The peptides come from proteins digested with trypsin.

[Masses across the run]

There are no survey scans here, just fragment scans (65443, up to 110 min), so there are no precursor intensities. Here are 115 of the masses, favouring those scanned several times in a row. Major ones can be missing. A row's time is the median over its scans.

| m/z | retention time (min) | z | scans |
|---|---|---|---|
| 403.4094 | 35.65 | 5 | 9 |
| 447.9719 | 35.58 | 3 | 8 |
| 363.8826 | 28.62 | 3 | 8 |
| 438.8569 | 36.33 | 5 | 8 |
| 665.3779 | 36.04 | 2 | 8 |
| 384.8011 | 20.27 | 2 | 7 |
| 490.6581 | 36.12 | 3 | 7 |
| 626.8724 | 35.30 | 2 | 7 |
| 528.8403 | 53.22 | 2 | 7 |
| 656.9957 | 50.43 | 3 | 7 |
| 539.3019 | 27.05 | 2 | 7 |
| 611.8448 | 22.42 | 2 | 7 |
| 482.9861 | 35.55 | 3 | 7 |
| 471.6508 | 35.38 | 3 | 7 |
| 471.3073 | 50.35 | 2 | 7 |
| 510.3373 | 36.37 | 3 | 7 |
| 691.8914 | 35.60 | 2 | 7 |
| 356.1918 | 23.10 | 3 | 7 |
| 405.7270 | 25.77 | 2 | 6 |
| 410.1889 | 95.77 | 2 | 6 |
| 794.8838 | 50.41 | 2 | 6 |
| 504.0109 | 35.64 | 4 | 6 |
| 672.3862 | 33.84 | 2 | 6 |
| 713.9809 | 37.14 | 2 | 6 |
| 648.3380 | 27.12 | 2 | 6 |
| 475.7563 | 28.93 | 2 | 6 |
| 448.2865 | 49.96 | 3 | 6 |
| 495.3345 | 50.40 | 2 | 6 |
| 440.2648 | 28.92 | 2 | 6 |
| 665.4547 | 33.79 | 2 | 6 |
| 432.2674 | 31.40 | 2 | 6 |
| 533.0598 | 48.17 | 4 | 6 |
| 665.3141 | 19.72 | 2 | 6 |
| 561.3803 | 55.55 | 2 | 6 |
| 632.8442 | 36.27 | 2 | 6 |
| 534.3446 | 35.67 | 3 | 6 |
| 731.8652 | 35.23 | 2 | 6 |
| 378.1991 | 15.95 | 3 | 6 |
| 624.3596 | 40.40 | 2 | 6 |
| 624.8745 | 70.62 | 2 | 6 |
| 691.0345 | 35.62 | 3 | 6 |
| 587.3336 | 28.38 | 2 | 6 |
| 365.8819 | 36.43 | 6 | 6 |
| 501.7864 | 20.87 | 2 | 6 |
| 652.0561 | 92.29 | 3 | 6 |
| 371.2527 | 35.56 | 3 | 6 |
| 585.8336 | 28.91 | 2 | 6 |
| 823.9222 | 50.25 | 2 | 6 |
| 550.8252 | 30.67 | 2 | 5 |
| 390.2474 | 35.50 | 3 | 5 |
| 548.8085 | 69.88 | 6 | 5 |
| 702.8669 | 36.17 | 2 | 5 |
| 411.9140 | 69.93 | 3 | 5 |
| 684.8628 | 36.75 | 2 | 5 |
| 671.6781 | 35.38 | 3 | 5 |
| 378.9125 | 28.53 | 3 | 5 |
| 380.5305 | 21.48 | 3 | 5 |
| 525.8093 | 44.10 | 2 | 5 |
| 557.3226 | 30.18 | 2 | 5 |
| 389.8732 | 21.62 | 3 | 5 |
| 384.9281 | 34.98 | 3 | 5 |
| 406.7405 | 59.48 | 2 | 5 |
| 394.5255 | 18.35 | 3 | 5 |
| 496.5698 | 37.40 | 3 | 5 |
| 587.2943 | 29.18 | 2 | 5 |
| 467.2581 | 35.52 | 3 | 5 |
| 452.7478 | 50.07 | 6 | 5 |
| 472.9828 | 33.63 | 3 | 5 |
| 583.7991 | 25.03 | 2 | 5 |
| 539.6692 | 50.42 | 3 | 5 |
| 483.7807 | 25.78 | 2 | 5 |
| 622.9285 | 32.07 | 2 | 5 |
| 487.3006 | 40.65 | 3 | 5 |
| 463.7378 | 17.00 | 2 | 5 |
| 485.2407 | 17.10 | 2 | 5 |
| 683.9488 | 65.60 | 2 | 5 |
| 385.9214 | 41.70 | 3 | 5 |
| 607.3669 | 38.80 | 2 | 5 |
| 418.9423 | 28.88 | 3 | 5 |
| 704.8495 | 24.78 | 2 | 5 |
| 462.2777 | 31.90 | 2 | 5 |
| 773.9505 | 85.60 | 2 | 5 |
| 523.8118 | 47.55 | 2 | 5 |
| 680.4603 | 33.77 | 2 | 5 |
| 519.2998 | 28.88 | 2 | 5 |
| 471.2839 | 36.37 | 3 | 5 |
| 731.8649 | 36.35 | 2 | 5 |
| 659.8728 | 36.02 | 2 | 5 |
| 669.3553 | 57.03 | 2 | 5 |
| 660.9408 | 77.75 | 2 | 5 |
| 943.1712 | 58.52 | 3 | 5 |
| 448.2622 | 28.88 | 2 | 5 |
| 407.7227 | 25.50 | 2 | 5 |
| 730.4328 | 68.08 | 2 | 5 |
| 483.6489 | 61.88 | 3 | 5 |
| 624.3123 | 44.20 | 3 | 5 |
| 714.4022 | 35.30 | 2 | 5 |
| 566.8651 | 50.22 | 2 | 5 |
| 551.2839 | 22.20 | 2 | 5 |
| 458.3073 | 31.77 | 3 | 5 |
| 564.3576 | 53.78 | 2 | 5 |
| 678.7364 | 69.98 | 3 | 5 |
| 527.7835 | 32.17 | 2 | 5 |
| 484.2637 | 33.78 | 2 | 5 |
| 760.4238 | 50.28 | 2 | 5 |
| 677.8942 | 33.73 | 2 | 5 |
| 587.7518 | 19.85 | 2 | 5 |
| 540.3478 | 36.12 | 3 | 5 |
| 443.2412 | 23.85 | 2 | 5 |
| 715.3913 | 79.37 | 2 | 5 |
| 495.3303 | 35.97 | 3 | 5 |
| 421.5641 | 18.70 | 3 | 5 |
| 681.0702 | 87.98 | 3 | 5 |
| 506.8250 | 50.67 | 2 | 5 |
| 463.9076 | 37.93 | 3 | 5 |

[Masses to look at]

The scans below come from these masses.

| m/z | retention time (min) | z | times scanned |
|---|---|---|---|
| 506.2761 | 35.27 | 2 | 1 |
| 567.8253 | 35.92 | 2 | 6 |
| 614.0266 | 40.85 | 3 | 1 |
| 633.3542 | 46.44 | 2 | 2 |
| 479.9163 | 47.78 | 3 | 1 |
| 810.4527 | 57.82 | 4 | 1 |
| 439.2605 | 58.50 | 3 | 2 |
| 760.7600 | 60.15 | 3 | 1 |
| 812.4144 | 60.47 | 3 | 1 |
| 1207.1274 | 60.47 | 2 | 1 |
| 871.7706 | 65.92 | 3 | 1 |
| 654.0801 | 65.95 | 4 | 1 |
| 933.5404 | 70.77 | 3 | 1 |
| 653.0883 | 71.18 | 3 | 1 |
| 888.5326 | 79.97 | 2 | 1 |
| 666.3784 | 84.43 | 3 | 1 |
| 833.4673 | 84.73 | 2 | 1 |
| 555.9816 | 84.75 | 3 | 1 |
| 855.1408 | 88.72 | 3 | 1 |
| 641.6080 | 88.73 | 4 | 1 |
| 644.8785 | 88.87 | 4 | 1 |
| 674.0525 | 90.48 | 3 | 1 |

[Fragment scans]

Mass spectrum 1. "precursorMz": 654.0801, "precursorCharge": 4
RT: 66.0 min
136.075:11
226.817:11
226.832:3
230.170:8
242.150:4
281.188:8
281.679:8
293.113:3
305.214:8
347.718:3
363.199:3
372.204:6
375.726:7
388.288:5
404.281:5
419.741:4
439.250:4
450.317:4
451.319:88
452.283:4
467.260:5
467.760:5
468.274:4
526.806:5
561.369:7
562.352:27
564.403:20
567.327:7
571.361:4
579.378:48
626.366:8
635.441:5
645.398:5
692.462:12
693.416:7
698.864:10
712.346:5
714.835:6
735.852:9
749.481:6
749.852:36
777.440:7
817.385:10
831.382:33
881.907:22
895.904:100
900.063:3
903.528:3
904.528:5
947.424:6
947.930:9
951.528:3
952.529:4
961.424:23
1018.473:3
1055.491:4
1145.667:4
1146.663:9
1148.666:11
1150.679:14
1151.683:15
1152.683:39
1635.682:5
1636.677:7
Interpreted peaks: 451.319 y1 +K[TMTpro], 579.378 y2 +Q, 692.462 y3 +L, 468.274 b1 +[TMTpro]-Y, 712.346 b3 +ED, 1055.491 b6 +EVD, 749.852 b10++, 831.382 b11++ +Y, 895.904 b12++ +E, 961.424 b13++ +M, 561.369 y2-H2O, 562.352 y2-NH3, 281.679 y2-NH3++, 242.150 internal LQ, 293.113 internal YE, 136.075 Y immonium, 305.214 tag ion
Peptide matches:
- [TMTpro]-YEDEVDRESAYEMLQK[TMTpro] (99%)

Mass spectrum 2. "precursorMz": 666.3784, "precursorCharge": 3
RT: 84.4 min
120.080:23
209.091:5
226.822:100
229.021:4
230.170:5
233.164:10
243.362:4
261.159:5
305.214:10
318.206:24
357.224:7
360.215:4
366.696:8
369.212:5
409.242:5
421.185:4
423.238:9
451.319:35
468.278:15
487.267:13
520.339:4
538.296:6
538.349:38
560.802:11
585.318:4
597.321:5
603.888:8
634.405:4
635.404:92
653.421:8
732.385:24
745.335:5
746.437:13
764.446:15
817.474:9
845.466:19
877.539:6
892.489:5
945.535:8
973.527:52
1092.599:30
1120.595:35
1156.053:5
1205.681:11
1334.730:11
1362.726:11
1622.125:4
Interpreted peaks: 451.319 y1 +K[TMTpro], 538.349 y2 +S, 635.404 y3 +P, 318.206 y3++, 764.446 y4 +E, 357.224 b3 +TVR, 585.318 b5 +PM, 732.385 b6 +F, 366.696 b6++, 845.466 b7 +L, 423.238 b7++, 973.527 b8 +Q, 487.267 b8++, 1120.595 b9 +F, 560.802 b9++, 1362.726 b11 +IE, 520.339 y2-H2O, 746.437 y4-H2O, 817.474 a7, 945.535 a8, 1092.599 a9, 1334.730 a11, 233.164 internal FL-CO, 261.159 internal FL, 120.080 F immonium, 305.214 tag ion
Peptide matches:
- TVRPMFLQFIEPSK[TMTpro] (99%)

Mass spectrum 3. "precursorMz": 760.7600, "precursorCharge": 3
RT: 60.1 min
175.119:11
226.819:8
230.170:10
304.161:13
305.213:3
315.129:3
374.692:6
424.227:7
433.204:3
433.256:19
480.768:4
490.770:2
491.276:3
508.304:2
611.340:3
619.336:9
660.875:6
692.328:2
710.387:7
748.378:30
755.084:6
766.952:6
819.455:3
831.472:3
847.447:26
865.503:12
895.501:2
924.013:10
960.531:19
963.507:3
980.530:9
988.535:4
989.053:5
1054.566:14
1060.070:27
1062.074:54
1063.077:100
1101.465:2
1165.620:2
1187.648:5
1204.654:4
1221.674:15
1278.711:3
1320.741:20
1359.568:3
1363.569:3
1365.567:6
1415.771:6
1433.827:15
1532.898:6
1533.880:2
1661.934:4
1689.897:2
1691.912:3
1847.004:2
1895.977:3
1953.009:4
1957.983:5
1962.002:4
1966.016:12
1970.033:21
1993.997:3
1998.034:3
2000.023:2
Interpreted peaks: 175.119 y1 +R, 304.161 y2 +E, 433.204 y3 +E, 865.503 y4 +K[TMTpro], 433.256 y4++, 980.530 y5 +D, 490.770 y5++, 1221.674 y7 +QI, 611.340 y7++, 1320.741 y8 +V, 660.875 y8++, 1433.827 y9 +I, 1532.898 y10 +V, 766.952 y10++, 1661.934 y11 +E, 831.472 y11++, 895.501 y12++ +Q, 1847.004 y13 +G, 924.013 y13++, 491.276 b2 +[TMTpro]-EG, 619.336 b3 +Q, 748.378 b4 +E, 847.447 b5 +V, 960.531 b6 +I, 1187.648 b8 +VQ, 1415.771 b10 +ID, 989.053 b12++ +K[TMTpro]E, 963.507 y5-NH3, 1204.654 y7-NH3, 819.455 a5, 755.084 precursor-NH3+++, 315.129 internal GQE, 305.213 tag ion
Peptide matches:
- [TMTpro]-EGQEVIVQIDK[TMTpro]EER (99%)

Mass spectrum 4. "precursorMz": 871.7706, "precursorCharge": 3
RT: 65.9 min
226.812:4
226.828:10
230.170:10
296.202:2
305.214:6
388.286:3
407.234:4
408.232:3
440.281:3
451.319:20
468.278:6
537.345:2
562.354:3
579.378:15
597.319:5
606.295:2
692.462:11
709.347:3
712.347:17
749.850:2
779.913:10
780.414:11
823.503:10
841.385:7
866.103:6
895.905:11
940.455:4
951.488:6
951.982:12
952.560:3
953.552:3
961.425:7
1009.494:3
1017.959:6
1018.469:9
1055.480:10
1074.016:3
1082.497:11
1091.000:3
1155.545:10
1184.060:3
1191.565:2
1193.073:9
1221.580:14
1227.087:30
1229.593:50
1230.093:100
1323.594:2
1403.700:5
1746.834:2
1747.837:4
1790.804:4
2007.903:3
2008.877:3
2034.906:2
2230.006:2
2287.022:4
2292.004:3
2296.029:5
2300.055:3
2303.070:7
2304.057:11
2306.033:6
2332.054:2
The same neutral mass as scan 1, at another charge and at about the same time. The peaks in common include scan 1's b3, b6, b10++, b12++, b13++, y1, y2 and y3.
Interpreted peaks: 451.319 y1 +K[TMTpro], 579.378 y2 +Q, 692.462 y3 +L, 823.503 y4 +M, 779.913 y10++, 951.488 y13++ +EVD, 468.278 b1 +[TMTpro]-Y, 597.319 b2 +E, 712.347 b3 +D, 841.385 b4 +E, 940.455 b5 +V, 1055.480 b6 +D, 606.295 b7++ +R, 749.850 b10++ +ESA, 1790.804 b12 +YE, 895.905 b12++, 961.425 b13++ +M, 2034.906 b14 +L, 1017.959 b14++, 562.354 y2-NH3, 1323.594 b8-NH3, 440.281 a1, 866.103 precursor-NH3+++, 305.214 tag ion, 780.414 y10++ 13C, 951.982 y13++ 13C, 1018.469 b14++ 13C
Peptide matches:
- [TMTpro]-YEDEVDRESAYEMLQK[TMTpro] (99%)

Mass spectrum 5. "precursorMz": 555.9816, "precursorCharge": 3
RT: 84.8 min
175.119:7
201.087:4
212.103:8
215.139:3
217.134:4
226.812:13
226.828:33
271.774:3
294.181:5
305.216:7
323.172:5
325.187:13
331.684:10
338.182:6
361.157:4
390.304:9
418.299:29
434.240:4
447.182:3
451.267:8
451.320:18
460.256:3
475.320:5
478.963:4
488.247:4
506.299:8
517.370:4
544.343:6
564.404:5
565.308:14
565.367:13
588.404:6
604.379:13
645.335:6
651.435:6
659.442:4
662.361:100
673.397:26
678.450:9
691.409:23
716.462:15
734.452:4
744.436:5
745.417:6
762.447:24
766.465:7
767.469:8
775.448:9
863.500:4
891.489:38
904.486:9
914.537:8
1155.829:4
Interpreted peaks: 175.119 y1 +R, 338.182 y2 +Y, 451.267 y3 +L, 565.308 y4 +N, 662.361 y5 +P, 331.684 y5++, 775.448 y6 +I, 904.486 y7 +E, 418.299 b1 +[TMTpro]-L, 604.379 b2 +W, 691.409 b3 +S, 762.447 b4 +A, 891.489 b5 +E, 434.240 y3-NH3, 645.335 y5-NH3, 323.172 y5-NH3++, 673.397 b3-H2O, 744.436 b4-H2O, 390.304 a1, 734.452 a4, 863.500 a5, 201.087 internal AE, 212.103 internal PN, 325.187 internal IPN, 488.247 internal PNLY, 305.216 tag ion
Peptide matches:
- [TMTpro]-LWSAEIPNLYR (50%)
- [TMTpro]-LWSAEIPNIYR (50%)

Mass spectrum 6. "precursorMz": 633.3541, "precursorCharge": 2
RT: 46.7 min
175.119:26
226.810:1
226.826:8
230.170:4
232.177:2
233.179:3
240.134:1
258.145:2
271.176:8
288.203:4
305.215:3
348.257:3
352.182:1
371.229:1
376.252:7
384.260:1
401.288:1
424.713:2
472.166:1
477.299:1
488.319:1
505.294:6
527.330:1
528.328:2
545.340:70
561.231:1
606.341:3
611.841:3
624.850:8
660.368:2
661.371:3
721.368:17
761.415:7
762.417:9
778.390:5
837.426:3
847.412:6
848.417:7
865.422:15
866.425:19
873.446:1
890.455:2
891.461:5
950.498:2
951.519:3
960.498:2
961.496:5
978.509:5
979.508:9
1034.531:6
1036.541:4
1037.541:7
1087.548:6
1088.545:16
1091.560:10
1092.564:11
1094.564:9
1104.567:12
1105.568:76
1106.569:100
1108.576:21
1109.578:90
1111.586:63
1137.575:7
Interpreted peaks: 175.119 y1 +R, 288.203 y2 +L, 401.288 y3 +I, 488.319 y4 +S, 545.340 y5 +G, 660.368 y6 +D, 761.415 y7 +T, 890.455 y8 +E, 376.252 b1 +[TMTpro]-A, 505.294 b2 +E, 606.341 b3 +T, 721.368 b4 +D, 778.390 b5 +G, 865.422 b6 +S, 978.509 b7 +I, 271.176 y2-NH3, 384.260 y3-NH3, 527.330 y5-H2O, 847.412 b6-H2O, 960.498 b7-H2O, 348.257 a1, 477.299 a2, 837.426 a6, 240.134 internal GSI-H2O, 258.145 internal GSI, 371.229 internal GSIL, 305.215 tag ion
Peptide matches:
- [TMTpro]-AETDGSILR (99%)

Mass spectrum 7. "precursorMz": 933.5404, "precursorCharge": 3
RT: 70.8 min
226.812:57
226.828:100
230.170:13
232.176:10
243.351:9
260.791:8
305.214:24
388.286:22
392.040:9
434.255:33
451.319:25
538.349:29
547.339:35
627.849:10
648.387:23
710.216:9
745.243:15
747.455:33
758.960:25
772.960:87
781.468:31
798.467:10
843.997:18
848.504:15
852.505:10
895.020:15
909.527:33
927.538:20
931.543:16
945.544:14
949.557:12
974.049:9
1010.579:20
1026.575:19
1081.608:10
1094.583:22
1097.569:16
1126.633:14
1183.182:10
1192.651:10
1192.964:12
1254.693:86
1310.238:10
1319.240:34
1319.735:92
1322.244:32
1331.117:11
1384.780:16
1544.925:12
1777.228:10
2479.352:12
Interpreted peaks: 451.319 y1 +K[TMTpro], 538.349 y2 +S, 781.468 y5 +GSV, 852.505 y6 +A, 909.527 y7 +G, 1010.579 y8 +T, 1254.693 y10 +PF, 627.849 y10++, 843.997 y11++ +K[TMTpro], 1026.575 y14++ +TTY, 1126.633 y16++ +TV, 1183.182 y17++ +I, 434.255 b1 +[TMTpro]-E, 547.339 b2 +I, 648.387 b3 +T, 747.455 b4 +V, 848.504 b5 +T, 949.557 b6 +T, 1544.925 b8 +YK[TMTpro], 772.960 b8++, 895.020 b10++ +PF, 945.544 b11++ +T, 974.049 b12++ +G, 1081.608 b15++ +AGS, 931.543 b6-H2O, 927.538 precursor-H2O+++, 798.467 internal TTYK[TMTpro], 305.214 tag ion
Peptide matches:
- [TMTpro]-EITVTTYK[TMTpro]PFTGAGSVSK[TMTpro] (99%)

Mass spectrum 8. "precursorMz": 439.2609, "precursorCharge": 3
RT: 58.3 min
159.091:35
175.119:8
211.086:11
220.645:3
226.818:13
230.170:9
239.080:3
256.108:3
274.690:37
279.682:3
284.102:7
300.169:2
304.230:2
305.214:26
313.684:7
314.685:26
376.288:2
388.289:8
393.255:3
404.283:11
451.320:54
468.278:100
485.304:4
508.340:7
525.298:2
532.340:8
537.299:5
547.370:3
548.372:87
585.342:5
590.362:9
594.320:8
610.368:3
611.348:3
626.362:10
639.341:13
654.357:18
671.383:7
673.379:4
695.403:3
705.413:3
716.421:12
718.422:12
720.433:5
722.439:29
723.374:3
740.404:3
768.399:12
Interpreted peaks: none
Peptide matches: no confident match

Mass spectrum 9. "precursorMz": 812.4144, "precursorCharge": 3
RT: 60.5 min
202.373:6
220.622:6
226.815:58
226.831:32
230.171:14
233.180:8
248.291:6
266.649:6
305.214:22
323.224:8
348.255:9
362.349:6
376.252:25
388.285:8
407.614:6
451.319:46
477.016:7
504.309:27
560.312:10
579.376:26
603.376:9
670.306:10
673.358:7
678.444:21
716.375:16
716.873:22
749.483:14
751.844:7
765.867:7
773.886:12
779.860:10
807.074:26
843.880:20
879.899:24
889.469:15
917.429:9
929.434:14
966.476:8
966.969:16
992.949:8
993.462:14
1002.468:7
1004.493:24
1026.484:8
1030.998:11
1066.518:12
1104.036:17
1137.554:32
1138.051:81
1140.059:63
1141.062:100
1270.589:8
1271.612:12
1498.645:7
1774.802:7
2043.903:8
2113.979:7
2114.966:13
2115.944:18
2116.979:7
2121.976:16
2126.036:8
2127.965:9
Interpreted peaks: 451.319 y1 +K[TMTpro], 579.376 y2 +Q, 678.444 y3 +V, 749.483 y4 +A, 716.375 y10++, 773.886 y11++ +D, 966.476 y15++, 376.252 b1 +[TMTpro]-A, 504.309 b2 +Q, 603.376 b3 +V, 889.469 b6 +GND, 1004.493 b7 +D, 879.899 y13-NH3++, 348.255 a1, 305.214 tag ion, 716.873 y10++ 13C
Peptide matches:
- [TMTpro]-AQVGNDDSPEFAEAVQK[TMTpro] plus a sodium ion in place of a proton (+21.982 Da), site not determined (90%)

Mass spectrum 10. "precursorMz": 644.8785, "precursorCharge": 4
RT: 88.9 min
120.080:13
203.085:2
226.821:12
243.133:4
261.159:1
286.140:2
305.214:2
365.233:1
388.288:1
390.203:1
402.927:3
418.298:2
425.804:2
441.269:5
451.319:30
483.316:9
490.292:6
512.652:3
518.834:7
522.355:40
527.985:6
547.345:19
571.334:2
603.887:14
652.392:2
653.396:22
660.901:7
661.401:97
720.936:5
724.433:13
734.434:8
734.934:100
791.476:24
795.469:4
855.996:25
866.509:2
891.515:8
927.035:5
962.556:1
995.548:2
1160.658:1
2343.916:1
Interpreted peaks: 451.319 y1 +K[TMTpro], 522.355 y2 +A, 653.396 y3 +M, 724.433 y4 +A, 795.469 y5 +A, 866.509 y6 +A, 995.548 y7 +E, 418.298 b1 +[TMTpro]-L, 425.804 b2++ +K[TMTpro], 483.316 b3++ +D, 518.834 b4++ +A, 547.345 b5++ +G, 603.887 b6++ +L, 661.401 b7++ +D, 734.934 b8++ +F, 791.476 b9++ +I, 855.996 b10++ +E, 891.515 b11++ +A, 927.035 b12++ +A, 962.556 b13++ +A, 652.392 b7-H2O++, 203.085 internal AM, 243.133 internal IE, 261.159 internal FI, 286.140 internal GLD, 390.203 internal FIE, 120.080 F immonium, 305.214 tag ion
Peptide matches:
- [TMTpro]-LK[TMTpro]DAGLDFIEAAAMAK[TMTpro] (99%)

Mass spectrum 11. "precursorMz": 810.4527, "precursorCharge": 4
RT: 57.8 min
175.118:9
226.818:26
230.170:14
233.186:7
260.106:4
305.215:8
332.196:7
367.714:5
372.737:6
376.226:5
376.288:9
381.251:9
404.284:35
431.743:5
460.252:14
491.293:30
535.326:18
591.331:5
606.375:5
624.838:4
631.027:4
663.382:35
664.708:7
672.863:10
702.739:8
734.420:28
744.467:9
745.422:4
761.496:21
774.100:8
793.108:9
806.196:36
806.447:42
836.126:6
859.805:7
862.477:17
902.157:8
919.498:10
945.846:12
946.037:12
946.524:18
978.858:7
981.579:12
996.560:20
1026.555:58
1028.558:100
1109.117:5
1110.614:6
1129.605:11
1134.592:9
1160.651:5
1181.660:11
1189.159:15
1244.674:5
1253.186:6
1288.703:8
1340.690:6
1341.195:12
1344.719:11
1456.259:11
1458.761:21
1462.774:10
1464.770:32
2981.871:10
Interpreted peaks: 175.118 y1 +R, 761.496 y4 +PGK[TMTpro], 381.251 y4++, 981.579 y6 +GY, 491.293 y6++, 1110.614 y7 +E, 1181.660 y8 +A, 591.331 y8++, 1344.719 y9 +Y, 672.863 y9++, 946.037 y11++ +NK[TMTpro], 631.027 y11+++, 996.560 y12++ +T, 664.708 y12+++, 1160.651 y15++ +SQL, 774.100 y15+++, 1189.159 y16++ +G, 793.108 y16+++, 1253.186 y17++ +Q, 1288.703 y18++ +A, 902.157 y19+++ +Q, 945.846 y20+++ +M, 404.284 b1 +[TMTpro]-V, 535.326 b2 +M, 663.382 b3 +Q, 734.420 b4 +A, 862.477 b5 +Q, 919.498 b6 +G, 1134.592 b8 +SQ, 1462.774 b11 +LTN, 1129.605 b15++, 744.467 y4-NH3, 372.737 y4-NH3++, 1244.674 y17-NH3++, 376.288 a1, 806.196 precursor-NH3++++, 260.106 internal MQ, 305.215 tag ion, 806.447 precursor-NH3++++ 13C
Peptide matches:
- [TMTpro]-VMQAQGSQLTNK[TMTpro]YAEGYPGK[TMTpro]R (99%)

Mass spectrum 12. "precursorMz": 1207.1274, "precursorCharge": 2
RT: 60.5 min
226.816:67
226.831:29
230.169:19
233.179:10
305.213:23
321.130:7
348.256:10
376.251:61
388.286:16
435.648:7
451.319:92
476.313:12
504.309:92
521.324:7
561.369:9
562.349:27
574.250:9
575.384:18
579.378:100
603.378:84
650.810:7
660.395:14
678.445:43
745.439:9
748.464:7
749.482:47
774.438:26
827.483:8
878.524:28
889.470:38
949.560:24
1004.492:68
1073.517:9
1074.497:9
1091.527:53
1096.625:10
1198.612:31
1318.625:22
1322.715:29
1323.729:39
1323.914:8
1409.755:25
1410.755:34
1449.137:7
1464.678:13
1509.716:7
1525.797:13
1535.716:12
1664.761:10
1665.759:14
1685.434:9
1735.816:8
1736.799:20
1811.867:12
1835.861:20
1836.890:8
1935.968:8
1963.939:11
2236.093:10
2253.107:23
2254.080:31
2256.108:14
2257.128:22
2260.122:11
Compared with scan 9, this peptide measures about 21.98 Da lighter. Shared peaks include that scan's b2, b3, b6, b7, y1, y2, y3 and y4.
Interpreted peaks: 451.319 y1 +K[TMTpro], 579.378 y2 +Q, 678.445 y3 +V, 749.482 y4 +A, 878.524 y5 +E, 949.560 y6 +A, 1096.625 y7 +F, 1322.715 y9 +PE, 1409.755 y10 +S, 376.251 b1 +[TMTpro]-A, 504.309 b2 +Q, 603.378 b3 +V, 660.395 b4 +G, 774.438 b5 +N, 889.470 b6 +D, 1004.492 b7 +D, 1091.527 b8 +S, 1464.678 b11 +PEF, 1535.716 b12 +A, 1664.761 b13 +E, 1735.816 b14 +A, 561.369 y2-H2O, 562.349 y2-NH3, 1736.799 y13-NH3, 1073.517 b8-H2O, 1074.497 b8-NH3, 348.256 a1, 476.313 a2, 575.384 a3, 1198.612 precursor-NH3++, 574.250 internal PEFAE, 305.213 tag ion, 1323.729 y9 13C, 1410.755 y10 13C, 1665.759 b13 13C
Peptide matches:
- [TMTpro]-AQVGNDDSPEFAEAVQK[TMTpro] (99%)

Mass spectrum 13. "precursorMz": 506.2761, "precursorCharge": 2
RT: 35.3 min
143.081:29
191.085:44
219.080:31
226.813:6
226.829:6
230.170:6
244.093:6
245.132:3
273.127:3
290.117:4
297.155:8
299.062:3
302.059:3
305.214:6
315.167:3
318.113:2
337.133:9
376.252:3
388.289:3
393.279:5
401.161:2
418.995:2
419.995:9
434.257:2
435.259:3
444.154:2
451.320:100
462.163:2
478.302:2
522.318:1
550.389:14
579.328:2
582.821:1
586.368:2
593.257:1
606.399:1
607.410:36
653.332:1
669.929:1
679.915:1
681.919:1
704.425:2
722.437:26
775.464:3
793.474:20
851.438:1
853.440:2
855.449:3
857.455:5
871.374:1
Interpreted peaks: 451.320 y1 +K[TMTpro], 550.389 y2 +V, 607.410 y3 +G, 722.437 y4 +D, 793.474 y5 +A, 219.080 b2 +SM, 290.117 b3 +A, 462.163 b5 +DG, 704.425 y4-H2O, 775.464 y5-H2O, 444.154 b5-H2O, 191.085 a2, 244.093 internal ADG, 318.113 internal MAD, 305.214 tag ion
Peptide matches:
- SMADGVK[TMTpro] (98%)

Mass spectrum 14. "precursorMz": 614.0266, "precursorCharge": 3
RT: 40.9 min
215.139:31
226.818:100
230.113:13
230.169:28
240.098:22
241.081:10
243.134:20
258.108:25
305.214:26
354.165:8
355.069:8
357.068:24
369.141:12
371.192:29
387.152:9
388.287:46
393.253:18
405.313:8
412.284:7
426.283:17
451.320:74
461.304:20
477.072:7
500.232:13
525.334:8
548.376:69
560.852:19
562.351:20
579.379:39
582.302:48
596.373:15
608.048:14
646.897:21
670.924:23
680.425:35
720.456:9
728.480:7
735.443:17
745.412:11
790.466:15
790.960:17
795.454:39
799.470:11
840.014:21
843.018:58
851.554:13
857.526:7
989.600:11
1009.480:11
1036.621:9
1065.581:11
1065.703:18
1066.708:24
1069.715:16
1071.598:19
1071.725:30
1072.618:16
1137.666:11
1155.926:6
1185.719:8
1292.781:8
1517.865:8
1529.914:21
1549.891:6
Interpreted peaks: 451.320 y1 +K[TMTpro], 579.379 y2 +Q, 680.425 y3 +T, 795.454 y4 +D, 670.924 y6++ +IK[TMTpro], 735.443 y7++ +E, 799.470 y8++ +Q, 243.134 b2 +LE, 371.192 b3 +Q, 500.232 b4 +E, 562.351 y2-NH3, 790.466 y8-H2O++, 790.960 y8-NH3++, 354.165 b3-NH3, 215.139 a2, 369.141 internal EQE-H2O, 387.152 internal EQE, 305.214 tag ion
Peptide matches:
- LEQEIK[TMTpro]DTQK[TMTpro] (99%)

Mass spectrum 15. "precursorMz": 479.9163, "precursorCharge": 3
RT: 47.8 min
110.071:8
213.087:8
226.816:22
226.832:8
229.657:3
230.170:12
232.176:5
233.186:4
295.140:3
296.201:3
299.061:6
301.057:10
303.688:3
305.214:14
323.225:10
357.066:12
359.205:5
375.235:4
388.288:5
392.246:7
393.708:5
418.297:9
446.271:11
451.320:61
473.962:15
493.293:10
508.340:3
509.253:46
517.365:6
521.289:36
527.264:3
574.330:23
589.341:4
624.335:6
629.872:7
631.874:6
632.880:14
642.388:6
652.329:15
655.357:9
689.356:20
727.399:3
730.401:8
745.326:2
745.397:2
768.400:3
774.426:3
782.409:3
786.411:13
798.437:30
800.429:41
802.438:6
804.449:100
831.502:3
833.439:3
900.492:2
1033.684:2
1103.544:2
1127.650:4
Interpreted peaks: 375.235 y3 +SLR, 446.271 y4 +A, 574.330 y6 +GA, 689.356 y7 +D, 786.411 y8 +P, 393.708 y8++, 392.246 b1 +[TMTpro]-S, 521.289 b2 +E, 652.329 b3 +M, 768.400 y8-H2O, 493.293 a2, 624.335 a3, 305.214 tag ion
Peptide matches:
- [TMTpro]-SEMPDGAASLR (99%)

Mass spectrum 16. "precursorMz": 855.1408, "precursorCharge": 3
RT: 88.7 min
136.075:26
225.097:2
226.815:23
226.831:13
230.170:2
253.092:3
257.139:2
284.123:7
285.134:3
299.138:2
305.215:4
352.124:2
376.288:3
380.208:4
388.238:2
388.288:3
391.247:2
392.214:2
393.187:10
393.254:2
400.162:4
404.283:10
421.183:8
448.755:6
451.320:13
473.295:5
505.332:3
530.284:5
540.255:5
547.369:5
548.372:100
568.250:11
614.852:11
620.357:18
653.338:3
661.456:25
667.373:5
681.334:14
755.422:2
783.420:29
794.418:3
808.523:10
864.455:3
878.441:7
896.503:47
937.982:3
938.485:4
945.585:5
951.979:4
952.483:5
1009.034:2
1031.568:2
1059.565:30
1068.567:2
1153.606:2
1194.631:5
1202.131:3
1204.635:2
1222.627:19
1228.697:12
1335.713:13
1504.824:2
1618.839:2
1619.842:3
Interpreted peaks: 451.320 y1 +K[TMTpro], 548.372 y2 +P, 661.456 y3 +L, 808.523 y4 +F, 945.585 y5 +H, 473.295 y5++, 1228.697 y8 +PAD, 614.852 y8++, 404.283 b1 +[TMTpro]-V, 505.332 b2 +T, 620.357 b3 +D, 783.420 b4 +Y, 896.503 b5 +L, 1059.565 b6 +Y, 1222.627 b7 +Y, 1335.713 b8 +L, 1618.839 b11 +PAD, 878.441 b12++ +H, 951.979 b13++ +F, 376.288 a1, 755.422 a4, 1031.568 a6, 1194.631 a7, 225.097 internal DH-CO, 253.092 internal DH, 257.139 internal HF-CO, 284.123 internal PAD, 285.134 internal HF, 400.162 internal DHF, 421.183 internal PADH, 568.250 internal PADHF, 681.334 internal PADHFL, 136.075 Y immonium, 305.215 tag ion, 952.483 b13++ 13C, 1619.842 b11 13C
Peptide matches:
- [TMTpro]-VTDYLYYLPADHFLPK[TMTpro] (85%)
- [TMTpro]-VTDYLYYLPADHFIPK[TMTpro] (10%)

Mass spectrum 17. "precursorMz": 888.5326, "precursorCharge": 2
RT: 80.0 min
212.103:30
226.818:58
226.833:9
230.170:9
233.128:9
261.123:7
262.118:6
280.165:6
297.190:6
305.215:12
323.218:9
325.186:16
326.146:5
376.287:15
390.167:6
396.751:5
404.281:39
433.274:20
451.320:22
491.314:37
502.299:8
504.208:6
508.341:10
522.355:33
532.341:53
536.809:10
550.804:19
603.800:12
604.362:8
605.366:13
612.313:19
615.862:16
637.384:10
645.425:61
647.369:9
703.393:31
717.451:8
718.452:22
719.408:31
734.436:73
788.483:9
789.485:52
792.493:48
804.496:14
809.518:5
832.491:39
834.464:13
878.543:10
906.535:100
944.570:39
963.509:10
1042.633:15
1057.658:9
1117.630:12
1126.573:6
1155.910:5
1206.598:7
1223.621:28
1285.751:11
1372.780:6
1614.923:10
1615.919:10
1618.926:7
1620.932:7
Interpreted peaks: 451.320 y1 +K[TMTpro], 522.355 y2 +A, 637.384 y3 +D, 734.436 y4 +P, 944.570 y6 +PI, 1057.658 y7 +L, 1285.751 y9 +PM, 1372.780 y10 +S, 404.281 b1 +[TMTpro]-V, 491.314 b2 +S, 719.408 b4 +PM, 832.491 b5 +L, 1042.633 b7 +PI, 376.287 a1, 804.496 a5, 305.215 tag ion
Peptide matches:
- [TMTpro]-VSPMLPIPDAK[TMTpro] (80%)
- [TMTpro]-VSPMLPLPDAK[TMTpro] (20%)

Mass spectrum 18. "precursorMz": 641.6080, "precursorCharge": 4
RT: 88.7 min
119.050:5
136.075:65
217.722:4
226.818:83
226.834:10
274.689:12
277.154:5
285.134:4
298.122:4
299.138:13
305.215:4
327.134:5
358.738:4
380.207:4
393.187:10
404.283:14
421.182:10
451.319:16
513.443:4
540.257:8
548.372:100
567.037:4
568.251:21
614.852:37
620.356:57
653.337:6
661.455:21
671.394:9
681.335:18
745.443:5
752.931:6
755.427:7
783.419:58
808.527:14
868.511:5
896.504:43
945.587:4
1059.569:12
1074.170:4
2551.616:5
The same neutral mass as scan 16, in a different charge state and at about the same time. The peaks in common include scan 16's b5, b6, y1, y2, y3, y4, y5 and y8++.
Interpreted peaks: 451.319 y1 +K[TMTpro], 548.372 y2 +P, 274.689 y2++, 661.455 y3 +L, 808.527 y4 +F, 945.587 y5 +H, 614.852 y8++ +PAD, 671.394 y9++ +L, 752.931 y10++ +Y, 404.283 b1 +[TMTpro]-V, 620.356 b3 +TD, 783.419 b4 +Y, 896.504 b5 +L, 1059.569 b6 +Y, 755.427 a4, 868.511 a5, 277.154 internal YL, 285.134 internal HF, 299.138 internal YY-CO, 327.134 internal YY, 421.182 internal PADH, 568.251 internal PADHF, 681.335 internal PADHFL, 136.075 Y immonium, 305.215 tag ion
Peptide matches:
- [TMTpro]-VTDYLYYLPADHFLPK[TMTpro] (85%)
- [TMTpro]-VTDYLYYLPADHFIPK[TMTpro] (10%)

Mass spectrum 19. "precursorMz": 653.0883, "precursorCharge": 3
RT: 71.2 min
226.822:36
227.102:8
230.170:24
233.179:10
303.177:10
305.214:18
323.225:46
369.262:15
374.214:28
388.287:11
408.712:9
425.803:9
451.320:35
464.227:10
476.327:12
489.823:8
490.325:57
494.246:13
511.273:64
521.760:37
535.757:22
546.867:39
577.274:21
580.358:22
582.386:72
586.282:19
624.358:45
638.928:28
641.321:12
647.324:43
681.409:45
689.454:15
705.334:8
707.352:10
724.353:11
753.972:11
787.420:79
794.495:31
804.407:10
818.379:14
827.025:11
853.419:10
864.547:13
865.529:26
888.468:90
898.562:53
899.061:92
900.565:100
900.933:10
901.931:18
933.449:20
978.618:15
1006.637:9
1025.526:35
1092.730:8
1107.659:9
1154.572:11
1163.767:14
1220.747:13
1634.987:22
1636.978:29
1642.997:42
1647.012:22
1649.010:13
Interpreted peaks: 451.320 y1 +K[TMTpro], 580.358 y2 +E, 681.409 y3 +T, 794.495 y4 +L, 865.529 y5 +A, 978.618 y6 +L, 1107.659 y7 +E, 1220.747 y8 +L, 369.262 b1++ +[TMTpro]-K[TMTpro], 425.803 b2++ +L, 490.325 b3++ +E, 1092.730 b4 +L, 546.867 b4++, 1163.767 b5 +A, 582.386 b5++, 638.928 b6++ +L, 689.454 b7++ +T, 753.972 b8++ +E, 305.214 tag ion
Peptide matches:
- [TMTpro]-K[TMTpro]LELALTEK[TMTpro] (99%)

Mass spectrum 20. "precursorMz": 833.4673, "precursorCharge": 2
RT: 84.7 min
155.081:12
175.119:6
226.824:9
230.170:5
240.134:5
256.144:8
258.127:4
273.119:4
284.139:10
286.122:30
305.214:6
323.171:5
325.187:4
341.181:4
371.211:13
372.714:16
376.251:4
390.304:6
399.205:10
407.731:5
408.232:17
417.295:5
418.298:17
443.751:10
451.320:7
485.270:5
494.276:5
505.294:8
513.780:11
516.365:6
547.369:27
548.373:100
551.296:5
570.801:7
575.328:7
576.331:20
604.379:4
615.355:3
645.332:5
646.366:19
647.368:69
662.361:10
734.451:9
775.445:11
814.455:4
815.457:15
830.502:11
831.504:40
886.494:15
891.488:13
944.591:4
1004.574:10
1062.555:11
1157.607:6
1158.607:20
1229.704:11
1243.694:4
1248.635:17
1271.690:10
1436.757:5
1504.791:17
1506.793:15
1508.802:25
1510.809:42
Interpreted peaks: 175.119 y1 +R, 662.361 y5, 775.445 y6 +I, 1062.555 y9 +SAE, 1248.635 y10 +W, 418.298 b1 +[TMTpro]-L, 604.379 b2 +W, 891.488 b5 +SAE, 1004.574 b6 +I, 645.332 y5-NH3, 323.171 y5-NH3++, 390.304 a1, 305.214 tag ion
Peptide matches:
- [TMTpro]-LWSAEIPNLYR (50%)
- [TMTpro]-LWSAEIPNIYR (50%)
Looks chimeric with: [TMTpro]-AEAAPAATGGGIPGMLPWPK[TMTpro], charge 3, m/z 834.13; its peaks: 451.320 y1, 505.294 b2, 548.373 y2, 576.331 b3, 647.368 b4, 734.451 y3, 815.457 b6, 831.504 y4, 886.494 b7, 944.591 y5, 1158.607 b11, 1229.704 y8, 1271.690 b12

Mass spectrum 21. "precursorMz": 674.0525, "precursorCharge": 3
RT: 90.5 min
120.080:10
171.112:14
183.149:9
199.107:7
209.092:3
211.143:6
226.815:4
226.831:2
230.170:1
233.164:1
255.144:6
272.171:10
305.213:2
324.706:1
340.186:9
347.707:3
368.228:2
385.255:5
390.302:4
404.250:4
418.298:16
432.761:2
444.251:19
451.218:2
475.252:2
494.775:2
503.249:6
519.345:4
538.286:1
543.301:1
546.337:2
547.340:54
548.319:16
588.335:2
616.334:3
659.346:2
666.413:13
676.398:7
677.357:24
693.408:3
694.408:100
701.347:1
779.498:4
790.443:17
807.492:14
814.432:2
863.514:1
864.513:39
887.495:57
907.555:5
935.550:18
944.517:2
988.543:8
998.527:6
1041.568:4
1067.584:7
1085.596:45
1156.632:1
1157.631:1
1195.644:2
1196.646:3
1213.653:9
Interpreted peaks: 272.171 y2 +PR, 385.255 y3 +L, 548.319 y4 +Y, 677.357 y5 +E, 790.443 y6 +L, 887.495 y7 +P, 444.251 y7++, 988.543 y8 +T, 494.775 y8++, 1085.596 y9 +P, 543.301 y9++, 1156.632 y10 +A, 1213.653 y11 +G, 418.298 b1 +[TMTpro]-L, 547.340 b2 +E, 694.408 b3 +F, 807.492 b4 +I, 864.513 b5 +G, 935.550 b6 +A, 255.144 y2-NH3, 368.228 y3-NH3, 659.346 y5-H2O, 1067.584 y9-H2O, 1195.644 y11-H2O, 676.398 b3-H2O, 390.302 a1, 519.345 a2, 666.413 a3, 779.498 a4, 907.555 a6, 171.112 internal IG, 183.149 internal PL-CO, 199.107 internal PT, 211.143 internal PL, 340.186 internal PLE, 503.249 internal PLEY, 538.286 internal PTPLE, 616.334 internal PLEYL, 701.347 internal PTPLEY, 120.080 F immonium, 305.213 tag ion, 1157.631 y10 13C
Peptide matches:
- [TMTpro]-LEFIGAPTPLEYLPR (99%)

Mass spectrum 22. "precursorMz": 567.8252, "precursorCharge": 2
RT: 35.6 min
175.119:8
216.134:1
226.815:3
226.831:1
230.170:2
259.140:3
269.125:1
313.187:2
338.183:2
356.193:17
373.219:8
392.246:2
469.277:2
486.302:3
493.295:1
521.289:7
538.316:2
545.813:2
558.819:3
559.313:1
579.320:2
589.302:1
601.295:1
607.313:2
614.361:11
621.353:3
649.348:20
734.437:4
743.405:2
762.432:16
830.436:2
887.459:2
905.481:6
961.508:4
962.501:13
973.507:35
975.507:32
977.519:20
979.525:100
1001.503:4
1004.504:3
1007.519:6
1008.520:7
Interpreted peaks: 175.119 y1 +R, 373.219 y3 +PT, 486.302 y4 +L, 614.361 y5 +Q, 743.405 y6 +E, 392.246 b1 +[TMTpro]-S, 521.289 b2 +E, 649.348 b3 +Q, 762.432 b4 +L, 259.140 y2-NH3, 356.193 y3-NH3, 469.277 y4-NH3, 493.295 a2, 621.353 a3, 734.437 a4, 558.819 precursor-H2O++, 559.313 precursor-NH3++
Peptide matches:
- [TMTpro]-SEQLPTR (99%)

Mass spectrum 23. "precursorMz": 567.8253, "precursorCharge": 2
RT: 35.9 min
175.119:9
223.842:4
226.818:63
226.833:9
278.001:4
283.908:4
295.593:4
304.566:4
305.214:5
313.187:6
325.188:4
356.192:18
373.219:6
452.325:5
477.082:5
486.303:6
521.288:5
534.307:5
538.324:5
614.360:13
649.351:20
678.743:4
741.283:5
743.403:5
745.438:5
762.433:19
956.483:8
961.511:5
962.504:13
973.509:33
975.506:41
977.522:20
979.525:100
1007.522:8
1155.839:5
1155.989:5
Same precursor as scan 22 and at about the same time. Recurring here: scan 22's b2, b3, b4, y1, y3, y4, y5 and y6.
Interpreted peaks: 175.119 y1 +R, 373.219 y3 +PT, 486.303 y4 +L, 614.360 y5 +Q, 743.403 y6 +E, 521.288 b2 +[TMTpro]-SE, 649.351 b3 +Q, 762.433 b4 +L, 356.192 y3-NH3, 305.214 tag ion
Peptide matches:
- [TMTpro]-SEQLPTR (99%)

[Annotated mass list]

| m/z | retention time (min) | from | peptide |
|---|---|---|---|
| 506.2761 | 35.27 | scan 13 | SMADGVK[TMTpro] |
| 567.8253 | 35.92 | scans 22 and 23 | [TMTpro]-SEQLPTR |
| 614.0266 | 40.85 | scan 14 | LEQEIK[TMTpro]DTQK[TMTpro] |
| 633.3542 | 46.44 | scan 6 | [TMTpro]-AETDGSILR |
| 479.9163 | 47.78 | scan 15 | [TMTpro]-SEMPDGAASLR |
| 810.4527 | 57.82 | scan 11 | [TMTpro]-VMQAQGSQLTNK[TMTpro]YAEGYPGK[TMTpro]R |
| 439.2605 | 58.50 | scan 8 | not assigned |
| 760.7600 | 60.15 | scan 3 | [TMTpro]-EGQEVIVQIDK[TMTpro]EER |
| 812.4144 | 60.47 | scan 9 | [TMTpro]-AQVGNDDSPEFAEAVQK[TMTpro] + a sodium ion in place of a proton (+21.982 Da) (site open) |
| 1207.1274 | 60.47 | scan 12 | [TMTpro]-AQVGNDDSPEFAEAVQK[TMTpro] |
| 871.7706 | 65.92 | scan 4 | [TMTpro]-YEDEVDRESAYEMLQK[TMTpro] |
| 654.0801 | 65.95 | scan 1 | [TMTpro]-YEDEVDRESAYEMLQK[TMTpro] |
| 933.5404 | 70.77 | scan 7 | [TMTpro]-EITVTTYK[TMTpro]PFTGAGSVSK[TMTpro] |
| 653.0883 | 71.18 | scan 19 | [TMTpro]-K[TMTpro]LELALTEK[TMTpro] |
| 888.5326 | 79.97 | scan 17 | [TMTpro]-VSPMLPIPDAK[TMTpro] (I or L uncertain) |
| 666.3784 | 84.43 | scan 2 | TVRPMFLQFIEPSK[TMTpro] |
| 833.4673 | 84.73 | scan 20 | [TMTpro]-LWSAEIPNLYR (I or L uncertain) |
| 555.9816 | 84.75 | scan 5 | [TMTpro]-LWSAEIPNLYR (I or L uncertain) |
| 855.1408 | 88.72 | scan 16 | [TMTpro]-VTDYLYYLPADHFLPK[TMTpro] |
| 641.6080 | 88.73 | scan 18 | [TMTpro]-VTDYLYYLPADHFLPK[TMTpro] |
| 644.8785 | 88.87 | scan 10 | [TMTpro]-LK[TMTpro]DAGLDFIEAAAMAK[TMTpro] |
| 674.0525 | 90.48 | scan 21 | [TMTpro]-LEFIGAPTPLEYLPR |